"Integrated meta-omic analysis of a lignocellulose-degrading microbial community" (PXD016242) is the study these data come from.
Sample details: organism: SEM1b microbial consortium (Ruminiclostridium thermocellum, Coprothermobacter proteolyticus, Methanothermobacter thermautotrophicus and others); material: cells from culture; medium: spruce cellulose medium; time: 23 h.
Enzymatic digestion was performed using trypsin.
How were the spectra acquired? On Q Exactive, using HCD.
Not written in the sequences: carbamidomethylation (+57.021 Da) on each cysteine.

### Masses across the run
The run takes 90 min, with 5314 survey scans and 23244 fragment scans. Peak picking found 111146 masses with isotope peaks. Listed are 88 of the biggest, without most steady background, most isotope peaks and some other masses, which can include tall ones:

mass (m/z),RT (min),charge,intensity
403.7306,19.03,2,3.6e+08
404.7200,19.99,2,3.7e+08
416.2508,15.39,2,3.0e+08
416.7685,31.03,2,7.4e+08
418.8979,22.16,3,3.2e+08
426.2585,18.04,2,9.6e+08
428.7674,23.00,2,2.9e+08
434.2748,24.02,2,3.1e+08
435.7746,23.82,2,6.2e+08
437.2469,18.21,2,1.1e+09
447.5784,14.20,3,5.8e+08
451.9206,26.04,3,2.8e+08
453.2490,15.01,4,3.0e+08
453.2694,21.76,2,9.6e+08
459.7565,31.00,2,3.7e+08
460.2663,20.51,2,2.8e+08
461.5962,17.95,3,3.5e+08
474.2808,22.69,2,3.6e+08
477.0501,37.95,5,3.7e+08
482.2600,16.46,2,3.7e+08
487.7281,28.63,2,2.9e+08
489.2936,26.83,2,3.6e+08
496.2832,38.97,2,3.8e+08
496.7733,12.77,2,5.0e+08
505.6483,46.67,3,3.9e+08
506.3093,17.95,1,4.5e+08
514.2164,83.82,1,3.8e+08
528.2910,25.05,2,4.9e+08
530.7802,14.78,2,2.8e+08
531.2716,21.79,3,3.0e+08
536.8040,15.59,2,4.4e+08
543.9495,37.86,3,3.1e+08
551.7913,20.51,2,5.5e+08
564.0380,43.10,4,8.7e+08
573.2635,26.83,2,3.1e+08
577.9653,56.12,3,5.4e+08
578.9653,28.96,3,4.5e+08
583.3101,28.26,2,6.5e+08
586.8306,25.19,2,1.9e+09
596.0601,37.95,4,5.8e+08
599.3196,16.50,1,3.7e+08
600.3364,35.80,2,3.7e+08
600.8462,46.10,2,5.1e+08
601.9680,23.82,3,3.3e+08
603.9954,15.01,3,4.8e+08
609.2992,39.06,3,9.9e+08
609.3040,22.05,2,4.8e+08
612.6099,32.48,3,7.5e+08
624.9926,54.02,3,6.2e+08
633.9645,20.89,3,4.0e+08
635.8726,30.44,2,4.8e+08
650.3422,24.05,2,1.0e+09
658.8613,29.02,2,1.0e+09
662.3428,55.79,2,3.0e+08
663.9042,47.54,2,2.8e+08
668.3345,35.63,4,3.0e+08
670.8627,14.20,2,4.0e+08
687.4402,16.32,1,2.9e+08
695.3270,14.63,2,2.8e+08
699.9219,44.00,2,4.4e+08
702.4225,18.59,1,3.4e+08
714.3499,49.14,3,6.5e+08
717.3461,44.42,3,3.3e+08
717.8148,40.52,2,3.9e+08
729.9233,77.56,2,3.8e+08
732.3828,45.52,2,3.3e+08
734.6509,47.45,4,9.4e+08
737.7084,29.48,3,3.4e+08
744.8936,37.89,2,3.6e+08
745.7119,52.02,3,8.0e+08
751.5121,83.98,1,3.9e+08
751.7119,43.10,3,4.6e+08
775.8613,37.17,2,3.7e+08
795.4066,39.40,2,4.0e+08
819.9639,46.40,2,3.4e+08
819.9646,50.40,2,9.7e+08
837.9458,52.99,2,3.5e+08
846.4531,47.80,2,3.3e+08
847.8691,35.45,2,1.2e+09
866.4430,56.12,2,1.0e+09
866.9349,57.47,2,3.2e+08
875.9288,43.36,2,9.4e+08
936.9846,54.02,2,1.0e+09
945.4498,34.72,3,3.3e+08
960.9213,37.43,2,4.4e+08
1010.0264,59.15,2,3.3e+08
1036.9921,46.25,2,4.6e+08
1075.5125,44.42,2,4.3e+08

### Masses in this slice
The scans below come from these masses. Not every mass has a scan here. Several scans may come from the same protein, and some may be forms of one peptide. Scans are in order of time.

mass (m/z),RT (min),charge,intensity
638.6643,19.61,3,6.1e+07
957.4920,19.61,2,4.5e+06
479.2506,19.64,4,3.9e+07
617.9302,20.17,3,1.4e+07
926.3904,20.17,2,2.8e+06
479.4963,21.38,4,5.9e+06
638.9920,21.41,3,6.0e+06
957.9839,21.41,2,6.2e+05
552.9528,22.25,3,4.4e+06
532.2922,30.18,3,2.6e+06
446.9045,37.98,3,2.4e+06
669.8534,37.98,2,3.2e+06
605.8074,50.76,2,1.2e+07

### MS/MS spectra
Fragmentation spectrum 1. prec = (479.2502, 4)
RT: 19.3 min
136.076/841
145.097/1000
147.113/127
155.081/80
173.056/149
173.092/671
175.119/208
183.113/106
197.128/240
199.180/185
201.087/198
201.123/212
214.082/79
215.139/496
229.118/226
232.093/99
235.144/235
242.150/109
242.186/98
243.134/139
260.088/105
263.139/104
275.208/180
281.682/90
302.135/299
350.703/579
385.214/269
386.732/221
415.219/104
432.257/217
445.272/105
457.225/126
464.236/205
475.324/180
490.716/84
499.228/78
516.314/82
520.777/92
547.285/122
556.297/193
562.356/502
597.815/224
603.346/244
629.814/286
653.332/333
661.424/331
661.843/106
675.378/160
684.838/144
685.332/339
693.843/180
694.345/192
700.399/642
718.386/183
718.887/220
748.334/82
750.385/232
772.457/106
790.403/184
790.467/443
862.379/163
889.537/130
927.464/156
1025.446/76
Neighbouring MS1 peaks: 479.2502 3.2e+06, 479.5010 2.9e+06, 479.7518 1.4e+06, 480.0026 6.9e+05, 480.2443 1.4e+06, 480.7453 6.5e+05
Peptide matches: not identified

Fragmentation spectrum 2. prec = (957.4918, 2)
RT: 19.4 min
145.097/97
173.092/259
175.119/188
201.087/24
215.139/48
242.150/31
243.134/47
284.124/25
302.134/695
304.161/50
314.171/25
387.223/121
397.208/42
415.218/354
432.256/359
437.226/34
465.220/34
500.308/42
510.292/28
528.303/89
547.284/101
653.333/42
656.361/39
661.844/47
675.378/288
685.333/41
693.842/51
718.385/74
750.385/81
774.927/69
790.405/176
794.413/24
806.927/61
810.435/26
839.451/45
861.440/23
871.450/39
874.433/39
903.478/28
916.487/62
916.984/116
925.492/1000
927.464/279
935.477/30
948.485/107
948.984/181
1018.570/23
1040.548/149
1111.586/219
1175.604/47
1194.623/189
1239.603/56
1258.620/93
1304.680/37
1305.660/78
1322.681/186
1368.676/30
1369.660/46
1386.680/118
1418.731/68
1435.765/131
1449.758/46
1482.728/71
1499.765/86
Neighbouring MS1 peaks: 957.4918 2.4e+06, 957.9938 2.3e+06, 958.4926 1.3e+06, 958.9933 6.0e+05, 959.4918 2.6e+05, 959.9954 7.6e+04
Peptide matches:
* TAEIIQM[+15.9949]ALHDKDREK - 99%
Fragment matches:
mz,ion
145.097,a(2)+
173.092,b(2)+
201.087,int. AE
215.139,int. EI-CO
242.150,int. IQ
243.134,int. EI
284.124,b(3)-H2O+
302.134,b(3)+
314.171,int. AEI
387.223,a(4)+
397.208,b(4)-H2O+
415.218,b(4)+
432.256,y(3)+
500.308,a(5)+
510.292,b(5)-H2O+
528.303,b(5)+
547.284,y(4)+
656.361,b(6)+
661.844,y(11)-CH4SO++
675.378,y(5)+
685.333,y(11)-NH3++
693.842,y(11)++
718.385,y(12)-CH4SO++
750.385,y(12)++
774.927,y(13)-CH4SO++
790.405,y(6)+
806.927,y(13)++
810.435,b(8)-CH4SO+
839.451,y(14)-CH4SO++
871.450,y(14)++
874.433,b(8)+
925.492,prec-CH4SO++
927.464,y(7)+
948.485,prec-H2O++
948.984,prec-NH3++
1040.548,y(8)+
1111.586,y(9)+
1175.604,b(11)-CH4SO+
1194.623,y(10)-CH4SO+
1239.603,b(11)+
1258.620,y(10)+
1322.681,y(11)-CH4SO+
1368.676,y(11)-H2O+
1369.660,y(11)-NH3+
1386.680,y(11)+
1418.731,b(13)-CH4SO+
1435.765,y(12)-CH4SO+
1482.728,b(13)+
1499.765,y(12)+

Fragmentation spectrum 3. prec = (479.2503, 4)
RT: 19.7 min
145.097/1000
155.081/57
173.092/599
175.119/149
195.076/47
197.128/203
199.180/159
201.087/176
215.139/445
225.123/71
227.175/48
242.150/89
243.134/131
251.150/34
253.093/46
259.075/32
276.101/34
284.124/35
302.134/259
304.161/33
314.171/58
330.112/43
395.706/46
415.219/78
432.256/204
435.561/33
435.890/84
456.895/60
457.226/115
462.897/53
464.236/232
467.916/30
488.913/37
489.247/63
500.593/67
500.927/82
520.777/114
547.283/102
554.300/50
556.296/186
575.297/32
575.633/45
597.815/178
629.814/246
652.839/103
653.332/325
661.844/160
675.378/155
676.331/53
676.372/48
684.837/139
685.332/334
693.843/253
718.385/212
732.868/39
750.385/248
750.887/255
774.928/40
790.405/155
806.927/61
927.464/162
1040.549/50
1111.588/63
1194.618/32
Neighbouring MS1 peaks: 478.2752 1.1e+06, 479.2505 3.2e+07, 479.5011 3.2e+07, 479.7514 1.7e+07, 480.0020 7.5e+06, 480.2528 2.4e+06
Same neutral mass as scan 2, at another charge and at about the same time. The peaks in common include that scan's y(5)+, y(6)+, y(7)+, y(8)+, y(9)+, y(11)++, y(12)++ and y(13)++.
Peptide matches:
* TAEIIQM[+15.9949]ALHDKDREK - 99%
Fragment matches:
mz,ion
145.097,a(2)+
155.081,b(2)-H2O+
173.092,b(2)+
199.180,int. II-CO
201.087,int. AE
215.139,int. EI-CO
225.123,int. EI-H2O
227.175,int. II
242.150,int. IQ
243.134,int. EI
251.150,int. LH
253.093,int. HD
276.101,int. QM[+15.9949]
284.124,b(3)-H2O+
302.134,b(3)+
314.171,int. AEI
395.706,y(6)++
415.219,b(4)+
432.256,y(3)+
462.897,y(11)+++
464.236,y(7)++
500.593,y(12)+++
500.927,y(12)+++ isotope
520.777,y(8)++
547.283,y(4)+
556.296,y(9)++
597.815,y(10)-CH4SO++
629.814,y(10)++
661.844,y(11)-CH4SO++
675.378,y(5)+
684.837,y(11)-H2O++
685.332,y(11)-NH3++
693.843,y(11)++
718.385,y(12)-CH4SO++
750.385,y(12)++
750.887,y(12)++ isotope
774.928,y(13)-CH4SO++
790.405,y(6)+
806.927,y(13)++
927.464,y(7)+
1040.549,y(8)+
1111.588,y(9)+
1194.618,y(10)-CH4SO+

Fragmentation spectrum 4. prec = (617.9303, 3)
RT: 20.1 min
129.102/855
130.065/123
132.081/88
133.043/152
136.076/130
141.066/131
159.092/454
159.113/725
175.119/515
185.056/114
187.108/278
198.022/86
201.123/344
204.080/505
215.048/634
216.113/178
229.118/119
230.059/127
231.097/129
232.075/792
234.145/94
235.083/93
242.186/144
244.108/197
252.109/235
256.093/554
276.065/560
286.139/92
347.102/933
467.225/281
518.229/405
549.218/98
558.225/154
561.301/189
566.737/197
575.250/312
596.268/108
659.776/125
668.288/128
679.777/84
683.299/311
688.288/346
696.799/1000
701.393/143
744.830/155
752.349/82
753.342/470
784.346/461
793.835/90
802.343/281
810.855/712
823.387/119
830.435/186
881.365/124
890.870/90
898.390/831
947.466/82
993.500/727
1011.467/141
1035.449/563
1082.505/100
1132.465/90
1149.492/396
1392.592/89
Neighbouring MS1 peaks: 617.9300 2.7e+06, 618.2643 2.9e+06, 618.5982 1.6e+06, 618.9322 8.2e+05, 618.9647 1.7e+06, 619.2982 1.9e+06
Peptide matches:
* ACDIGWNHNTSEYER - 99%
Fragment matches:
mz,ion
133.043,C(cam) immonium
136.076,Y immonium
159.092,W immonium
175.119,y(1)+
201.123,int. DI-CO
204.080,a(2)+
216.113,int. GW-CO
229.118,int. DI
232.075,b(2)+
244.108,int. GW
252.109,int. NH
276.065,int. CD
286.139,int. DIG
347.102,b(3)+
467.225,y(3)+
518.229,y(8)++
566.737,y(9)-NH3++
575.250,y(9)++
596.268,y(4)+
659.776,y(10)-NH3++
668.288,y(10)++
683.299,y(5)+
688.288,y(11)-NH3++
696.799,y(11)++
744.830,y(12)-NH3++
753.342,y(12)++
784.346,y(6)+
802.343,y(13)-NH3++
810.855,y(13)++
881.365,y(7)-NH3+
890.870,y(14)++
898.390,y(7)+
1035.449,y(8)+
1132.465,y(9)-NH3+
1149.492,y(9)+
1392.592,y(11)+

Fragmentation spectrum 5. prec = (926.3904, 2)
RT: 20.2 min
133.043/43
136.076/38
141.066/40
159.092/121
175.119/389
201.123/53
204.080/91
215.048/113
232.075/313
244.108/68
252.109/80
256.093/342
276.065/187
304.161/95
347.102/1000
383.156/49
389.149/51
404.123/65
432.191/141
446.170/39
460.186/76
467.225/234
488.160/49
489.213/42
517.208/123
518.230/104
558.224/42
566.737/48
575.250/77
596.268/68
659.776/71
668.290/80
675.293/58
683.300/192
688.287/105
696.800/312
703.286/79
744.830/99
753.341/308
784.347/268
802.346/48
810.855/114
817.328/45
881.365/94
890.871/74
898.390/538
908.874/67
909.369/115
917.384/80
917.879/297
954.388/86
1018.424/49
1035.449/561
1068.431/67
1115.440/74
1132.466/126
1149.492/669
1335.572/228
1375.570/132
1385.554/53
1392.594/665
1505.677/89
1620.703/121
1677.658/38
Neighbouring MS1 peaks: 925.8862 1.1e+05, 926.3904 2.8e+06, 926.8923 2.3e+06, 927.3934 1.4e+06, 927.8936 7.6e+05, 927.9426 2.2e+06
Same neutral mass as scan 4, at another charge and at about the same time. Shared peaks include that scan's y(9)+, y(9)++, y(10)++, y(11)+, y(11)++, y(12)++, y(13)++ and y(14)++.
Peptide matches:
* ACDIGWNHNTSEYER - 99%
Fragment matches:
mz,ion
133.043,C(cam) immonium
136.076,Y immonium
159.092,W immonium
175.119,y(1)+
204.080,a(2)+
232.075,b(2)+
244.108,int. GW
252.109,int. NH
276.065,int. CD
304.161,y(2)+
347.102,b(3)+
389.149,int. CDI
432.191,a(4)+
446.170,int. CDIG
460.186,b(4)+
467.225,y(3)+
489.213,a(5)+
517.208,b(5)+
518.230,y(8)++
566.737,y(9)-NH3++
575.250,y(9)++
596.268,y(4)+
659.776,y(10)-NH3++
668.290,y(10)++
675.293,a(6)+
683.300,y(5)+
688.287,y(11)-NH3++
696.800,y(11)++
703.286,b(6)+
744.830,y(12)-NH3++
753.341,y(12)++
784.347,y(6)+
802.346,y(13)-NH3++
810.855,y(13)++
817.328,b(7)+
881.365,y(7)-NH3+
890.871,y(14)++
898.390,y(7)+
917.384,prec-H2O++
917.879,prec-NH3++
954.388,b(8)+
1018.424,y(8)-NH3+
1035.449,y(8)+
1068.431,b(9)+
1132.466,y(9)-NH3+
1149.492,y(9)+
1335.572,y(10)+
1375.570,y(11)-NH3+
1385.554,b(12)+
1392.594,y(11)+
1505.677,y(12)+
1620.703,y(13)+
1677.658,b(14)+

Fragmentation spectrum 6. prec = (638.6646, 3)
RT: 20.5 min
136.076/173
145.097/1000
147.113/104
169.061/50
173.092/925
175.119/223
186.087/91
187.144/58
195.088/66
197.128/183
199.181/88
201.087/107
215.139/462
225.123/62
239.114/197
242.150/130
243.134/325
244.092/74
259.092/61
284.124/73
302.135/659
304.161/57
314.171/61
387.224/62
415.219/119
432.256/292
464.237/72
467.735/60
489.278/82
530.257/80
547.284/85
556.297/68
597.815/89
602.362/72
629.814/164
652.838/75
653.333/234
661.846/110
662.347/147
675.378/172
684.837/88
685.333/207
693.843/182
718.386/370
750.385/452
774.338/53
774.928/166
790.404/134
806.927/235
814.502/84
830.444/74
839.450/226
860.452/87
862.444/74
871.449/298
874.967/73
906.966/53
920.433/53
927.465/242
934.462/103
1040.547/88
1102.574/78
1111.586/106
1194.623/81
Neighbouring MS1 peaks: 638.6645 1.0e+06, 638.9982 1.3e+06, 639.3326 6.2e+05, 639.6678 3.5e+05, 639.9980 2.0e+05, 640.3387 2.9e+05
The same neutral mass as scan 3, at another charge. The peaks in common include scan 3's y(7)++, y(8)+, y(9)+, y(9)++, y(10)++, y(11)++, y(12)++ and y(13)++.
Peptide matches:
* TAEIIQM[+15.9949]ALHDKDREK - 99%
Fragment matches:
mz,ion
145.097,a(2)+
147.113,y(1)+
173.092,b(2)+
201.087,int. AE
215.139,int. EI-CO
225.123,int. EI-H2O
242.150,int. IQ
243.134,int. EI
284.124,b(3)-H2O+
302.135,b(3)+
314.171,int. AEI
387.224,a(4)+
415.219,b(4)+
432.256,y(3)+
464.237,y(7)++
530.257,y(4)-NH3+
547.284,y(4)+
556.297,y(9)++
597.815,y(10)-CH4SO++
629.814,y(10)++
661.846,y(11)-CH4SO++
662.347,y(11)-CH4SO++ isotope
675.378,y(5)+
684.837,y(11)-H2O++
685.333,y(11)-NH3++
693.843,y(11)++
718.386,y(12)-CH4SO++
750.385,y(12)++
774.928,y(13)-CH4SO++
790.404,y(6)+
806.927,y(13)++
839.450,y(14)-CH4SO++
862.444,y(14)-H2O++
871.449,y(14)++
874.967,y(15)-CH4SO++
906.966,y(15)++
927.465,y(7)+
1040.547,y(8)+
1111.586,y(9)+
1194.623,y(10)-CH4SO+

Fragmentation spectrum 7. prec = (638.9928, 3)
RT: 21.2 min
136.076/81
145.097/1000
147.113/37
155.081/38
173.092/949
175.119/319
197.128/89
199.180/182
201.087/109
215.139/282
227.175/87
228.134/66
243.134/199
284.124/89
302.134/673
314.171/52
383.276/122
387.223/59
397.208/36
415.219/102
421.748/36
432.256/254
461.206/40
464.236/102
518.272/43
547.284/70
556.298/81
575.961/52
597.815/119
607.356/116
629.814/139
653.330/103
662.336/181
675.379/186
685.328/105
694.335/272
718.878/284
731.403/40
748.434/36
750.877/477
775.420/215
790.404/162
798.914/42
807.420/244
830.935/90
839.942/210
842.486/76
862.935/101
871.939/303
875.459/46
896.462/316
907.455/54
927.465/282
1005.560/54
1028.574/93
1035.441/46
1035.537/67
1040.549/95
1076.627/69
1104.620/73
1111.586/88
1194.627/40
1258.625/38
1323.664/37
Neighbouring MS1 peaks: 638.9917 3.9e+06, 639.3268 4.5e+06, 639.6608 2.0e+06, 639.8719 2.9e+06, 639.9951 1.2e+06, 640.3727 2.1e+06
Against scan 3, this peptide measures about 0.98 Da heavier. Shared peaks include that scan's y(5)+, y(6)+, y(7)+, y(7)++, y(8)+, y(9)+, y(9)++ and y(10)++. Shifted by that mass, divided by the ion's charge: scan 3's y(11)++ to 694.335, y(12)++ to 750.877, y(13)++ to 807.420.
Peptide matches:
* TAEIIQ[+0.9840]M[+15.9949]ALHDKDREK - 99%
Fragment matches:
mz,ion
145.097,a(2)+
147.113,y(1)+
155.081,b(2)-H2O+
173.092,b(2)+
199.180,int. II-CO
201.087,int. AE
215.139,int. EI-CO
227.175,int. II
243.134,int. EI
284.124,b(3)-H2O+
302.134,b(3)+
314.171,int. AEI
387.223,a(4)+
397.208,b(4)-H2O+
415.219,b(4)+
432.256,y(3)+
461.206,int. IQ[+0.9840]M[+15.9949]A
464.236,y(7)++
547.284,y(4)+
556.298,y(9)++
597.815,y(10)-CH4SO++
629.814,y(10)++
662.336,y(11)-CH4SO++
675.379,y(5)+
685.328,y(11)-H2O++
694.335,y(11)++
718.878,y(12)-CH4SO++
750.877,y(12)++
775.420,y(13)-CH4SO++
790.404,y(6)+
807.420,y(13)++
839.942,y(14)-CH4SO++
862.935,y(14)-H2O++
871.939,y(14)++
875.459,y(15)-CH4SO++
907.455,y(15)++
927.465,y(7)+
1040.549,y(8)+
1111.586,y(9)+
1194.627,y(10)-CH4SO+
1258.625,y(10)+
1323.664,y(11)-CH4SO+

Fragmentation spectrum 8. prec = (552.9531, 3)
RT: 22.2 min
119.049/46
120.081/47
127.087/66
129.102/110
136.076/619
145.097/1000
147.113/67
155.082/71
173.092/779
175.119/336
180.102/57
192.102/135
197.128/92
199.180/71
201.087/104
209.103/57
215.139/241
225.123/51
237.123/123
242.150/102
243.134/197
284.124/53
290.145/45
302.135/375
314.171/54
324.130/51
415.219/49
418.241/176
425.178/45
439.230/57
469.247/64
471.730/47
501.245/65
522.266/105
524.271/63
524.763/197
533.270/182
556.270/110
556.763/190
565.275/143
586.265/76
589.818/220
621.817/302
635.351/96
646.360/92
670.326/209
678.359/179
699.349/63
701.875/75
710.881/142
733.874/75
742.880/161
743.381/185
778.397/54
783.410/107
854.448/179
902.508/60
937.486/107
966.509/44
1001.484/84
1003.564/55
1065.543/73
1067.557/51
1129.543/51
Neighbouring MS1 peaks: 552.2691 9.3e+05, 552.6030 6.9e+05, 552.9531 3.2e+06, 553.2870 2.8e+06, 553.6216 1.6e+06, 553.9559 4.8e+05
Relative to scan 2, this peptide measures about 257.13 Da lighter. The peaks in common include that scan's b(2)+, b(3)+ and b(4)+. Moved by the same mass: scan 2's y(3)+ to 175.119 (y(1)+ here), y(4)+ to 290.145 (y(2)+ here), y(5)+ to 418.241 (y(3)+ here), y(6)+ to 533.270 (y(4)+ here), y(7)+ to 670.326 (y(5)+ here).
Peptide matches:
* TAEIIQM[+15.9949]ALHDKDR - 99%
Fragment matches:
mz,ion
145.097,a(2)+
155.082,b(2)-H2O+
173.092,b(2)+
175.119,y(1)+
201.087,int. AE
215.139,int. EI-CO
225.123,int. EI-H2O
242.150,int. IQ
243.134,int. EI
284.124,b(3)-H2O+
290.145,y(2)+
302.135,b(3)+
314.171,int. AEI
415.219,b(4)+
418.241,y(3)+
469.247,y(8)-CH4SO++
501.245,y(8)++
533.270,y(4)+
556.270,y(9)-H2O++
556.763,y(9)-NH3++
565.275,y(9)++
589.818,y(10)-CH4SO++
621.817,y(10)++
646.360,y(11)-CH4SO++
670.326,y(5)+
678.359,y(11)++
710.881,y(12)-CH4SO++
733.874,y(12)-H2O++
742.880,y(12)++
743.381,y(12)++ isotope
778.397,y(13)++
783.410,y(6)+
854.448,y(7)+
937.486,y(8)-CH4SO+
1001.484,y(8)+
1065.543,y(9)-CH4SO+
1129.543,y(9)+

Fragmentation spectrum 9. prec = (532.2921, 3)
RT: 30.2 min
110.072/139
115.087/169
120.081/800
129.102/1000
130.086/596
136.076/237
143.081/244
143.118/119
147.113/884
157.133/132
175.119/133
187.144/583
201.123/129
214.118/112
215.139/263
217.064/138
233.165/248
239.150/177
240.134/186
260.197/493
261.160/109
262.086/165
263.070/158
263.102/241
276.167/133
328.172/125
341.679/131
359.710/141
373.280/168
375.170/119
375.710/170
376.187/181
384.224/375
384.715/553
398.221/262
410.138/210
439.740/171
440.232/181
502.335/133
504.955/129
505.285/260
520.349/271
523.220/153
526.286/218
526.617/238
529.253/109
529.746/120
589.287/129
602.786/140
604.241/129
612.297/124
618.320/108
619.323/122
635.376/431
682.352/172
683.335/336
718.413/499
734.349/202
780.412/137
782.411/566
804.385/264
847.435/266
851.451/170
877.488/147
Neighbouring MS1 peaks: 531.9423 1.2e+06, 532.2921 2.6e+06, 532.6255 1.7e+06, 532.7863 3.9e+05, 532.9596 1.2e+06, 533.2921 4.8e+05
Peptide matches:
* QKKEDALM[+15.9949]DFLLK - 99%
Fragment matches:
mz,ion
120.081,b(2)-H2O++
129.102,y(1)-H2O+
130.086,y(1)-NH3+
147.113,y(1)+
187.144,y(3)++
233.165,int. FL-CO
239.150,b(2)-H2O+
240.134,b(2)-NH3+
260.197,y(2)+
261.160,int. FL
263.070,int. M[+15.9949]D
263.102,int. DF
341.679,b(6)-H2O++
373.280,y(3)+
376.187,int. DFL
398.221,b(7)-H2O++
410.138,int. M[+15.9949]DF
439.740,y(7)-NH3++
502.335,y(4)-H2O+
520.349,y(4)+
523.220,int. LM[+15.9949]DF
526.286,prec-H2O+++
526.617,prec-NH3+++
529.253,b(9)-H2O++
529.746,b(9)-NH3++
602.786,b(10)-H2O++
612.297,b(5)-NH3+
635.376,y(5)+
682.352,b(6)-H2O+
683.335,b(6)-NH3+
718.413,y(6)-CH4SO+
782.411,y(6)+
877.488,y(7)-H2O+

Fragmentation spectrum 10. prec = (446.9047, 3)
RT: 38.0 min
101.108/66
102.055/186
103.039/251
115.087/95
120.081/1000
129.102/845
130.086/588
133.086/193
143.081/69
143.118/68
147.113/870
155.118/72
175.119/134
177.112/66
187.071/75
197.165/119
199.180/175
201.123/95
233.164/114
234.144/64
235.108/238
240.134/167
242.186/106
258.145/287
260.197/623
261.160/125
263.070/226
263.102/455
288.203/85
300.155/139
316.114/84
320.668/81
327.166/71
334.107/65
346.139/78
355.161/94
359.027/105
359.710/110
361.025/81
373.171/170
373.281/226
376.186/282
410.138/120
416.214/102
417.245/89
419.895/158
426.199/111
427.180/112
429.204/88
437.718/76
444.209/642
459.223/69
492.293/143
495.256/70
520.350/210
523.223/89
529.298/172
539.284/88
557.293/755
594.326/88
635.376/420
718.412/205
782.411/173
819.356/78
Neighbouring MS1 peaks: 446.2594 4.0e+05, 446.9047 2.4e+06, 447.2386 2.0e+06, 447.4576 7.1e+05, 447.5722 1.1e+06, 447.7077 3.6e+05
Compared with scan 9, the neutral mass is about 256.16 Da lighter. Shared peaks include scan 9's y(1)+, y(2)+, y(3)+, y(4)+, y(5)+ and y(6)+.
Peptide matches:
* KEDALM[+15.9949]DFLLK - 99%
Fragment matches:
mz,ion
101.108,a(1)+
102.055,E immonium
120.081,F immonium
129.102,y(1)-H2O+
130.086,y(1)-NH3+
147.113,y(1)+
187.071,int. DA
233.164,int. FL-CO
235.108,int. DF-CO
240.134,b(2)-H2O+
242.186,y(2)-H2O+
258.145,b(2)+
260.197,y(2)+
261.160,int. FL
263.070,int. M[+15.9949]D
263.102,int. DF
300.155,int. DAL
316.114,int. EDA
355.161,b(3)-H2O+
373.171,b(3)+
373.281,y(3)+
376.186,int. DFL
410.138,int. M[+15.9949]DF
416.214,a(4)+
426.199,b(4)-H2O+
427.180,b(4)-NH3+
444.209,b(4)+
520.350,y(4)+
523.223,int. LM[+15.9949]DF
529.298,a(5)+
539.284,b(5)-H2O+
557.293,b(5)+
635.376,y(5)+
718.412,y(6)-CH4SO+
782.411,y(6)+
819.356,b(7)+

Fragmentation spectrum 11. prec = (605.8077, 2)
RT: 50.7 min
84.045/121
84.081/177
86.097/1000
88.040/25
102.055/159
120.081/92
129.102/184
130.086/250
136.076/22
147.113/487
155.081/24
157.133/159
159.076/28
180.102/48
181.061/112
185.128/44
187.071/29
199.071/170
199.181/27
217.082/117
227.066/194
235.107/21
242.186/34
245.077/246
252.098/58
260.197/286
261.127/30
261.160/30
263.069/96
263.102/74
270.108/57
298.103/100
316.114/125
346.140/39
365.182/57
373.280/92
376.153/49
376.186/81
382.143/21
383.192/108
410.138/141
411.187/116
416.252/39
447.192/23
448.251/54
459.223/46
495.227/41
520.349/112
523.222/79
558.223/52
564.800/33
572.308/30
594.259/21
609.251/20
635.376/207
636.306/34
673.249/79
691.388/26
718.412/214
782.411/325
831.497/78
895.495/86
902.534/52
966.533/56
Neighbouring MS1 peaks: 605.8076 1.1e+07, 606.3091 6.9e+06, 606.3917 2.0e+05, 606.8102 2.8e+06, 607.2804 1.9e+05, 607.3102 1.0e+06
Relative to scan 10, this peptide measures about 128.09 Da lighter. The peaks in common include that scan's y(1)+, y(2)+, y(3)+, y(4)+, y(5)+ and y(6)+. Shifted by that mass: that scan's b(3)+ to 245.077 (b(2)+ here), b(4)+ to 316.114 (b(3)+ here).
Peptide matches:
* EDALM[+15.9949]DFLLK - 99%
Fragment matches:
mz,ion
84.045,E-H2O immonium
84.081,K-NH3 immonium
86.097,L/I immonium
88.040,D immonium
102.055,a(1)+
120.081,F immonium
129.102,y(1)-H2O+
130.086,y(1)-NH3+
147.113,y(1)+
157.133,int. AL-CO
159.076,int. DA-CO
185.128,int. AL
187.071,int. DA
217.082,a(2)+
227.066,b(2)-H2O+
235.107,int. DF-CO
242.186,y(2)-H2O+
245.077,b(2)+
260.197,y(2)+
261.127,int. LM[+15.9949]
261.160,int. FL
263.069,int. M[+15.9949]D
263.102,int. DF
298.103,b(3)-H2O+
316.114,b(3)+
373.280,y(3)+
376.153,int. LM[+15.9949]D
376.186,int. DFL
383.192,y(6)-NH3++
410.138,int. M[+15.9949]DF
411.187,b(4)-H2O+
416.252,y(7)-CH4SO++
447.192,int. DALM[+15.9949]
448.251,y(7)++
520.349,y(4)+
523.222,int. LM[+15.9949]DF
558.223,b(5)-H2O+
635.376,y(5)+
673.249,b(6)-H2O+
718.412,y(6)-CH4SO+
782.411,y(6)+
831.497,y(7)-CH4SO+
895.495,y(7)+
902.534,y(8)-CH4SO+
966.533,y(8)+

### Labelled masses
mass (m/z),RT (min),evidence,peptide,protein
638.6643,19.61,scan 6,TAEIIQM[+15.9949]ALHDKDREK,DUF1911 domain-containing protein (A3DEP9)
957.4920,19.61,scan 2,TAEIIQM[+15.9949]ALHDKDREK,DUF1911 domain-containing protein (A3DEP9)
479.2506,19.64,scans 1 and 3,TAEIIQM[+15.9949]ALHDKDREK,DUF1911 domain-containing protein (A3DEP9)
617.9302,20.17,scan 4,ACDIGWNHNTSEYER,DUF1911 domain-containing protein (A3DEP9)
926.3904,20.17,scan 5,ACDIGWNHNTSEYER,DUF1911 domain-containing protein (A3DEP9)
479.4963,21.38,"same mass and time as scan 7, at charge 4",TAEIIQ[+0.9840]M[+15.9949]ALHDKDREK,DUF1911 domain-containing protein (A3DEP9)
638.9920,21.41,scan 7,TAEIIQ[+0.9840]M[+15.9949]ALHDKDREK,DUF1911 domain-containing protein (A3DEP9)
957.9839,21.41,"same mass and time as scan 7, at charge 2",TAEIIQ[+0.9840]M[+15.9949]ALHDKDREK,DUF1911 domain-containing protein (A3DEP9)
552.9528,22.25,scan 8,TAEIIQM[+15.9949]ALHDKDR,DUF1911 domain-containing protein (A3DEP9)
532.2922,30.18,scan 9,QKKEDALM[+15.9949]DFLLK,DUF1911 domain-containing protein (A3DEP9)
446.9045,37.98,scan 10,KEDALM[+15.9949]DFLLK,DUF1911 domain-containing protein (A3DEP9)
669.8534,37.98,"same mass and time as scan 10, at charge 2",KEDALM[+15.9949]DFLLK,DUF1911 domain-containing protein (A3DEP9)
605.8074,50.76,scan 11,EDALM[+15.9949]DFLLK,DUF1911 domain-containing protein (A3DEP9)

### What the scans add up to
- Scans 2, 3, 4, 5, 6, 7, 8, 9, 10 and 11: 6 peptides of DUF1911 domain-containing protein (Cthe_1196, A3DEP9, Acetivibrio thermocellus). These scans cover residues 130-157 and 164-179 of its 412 residues.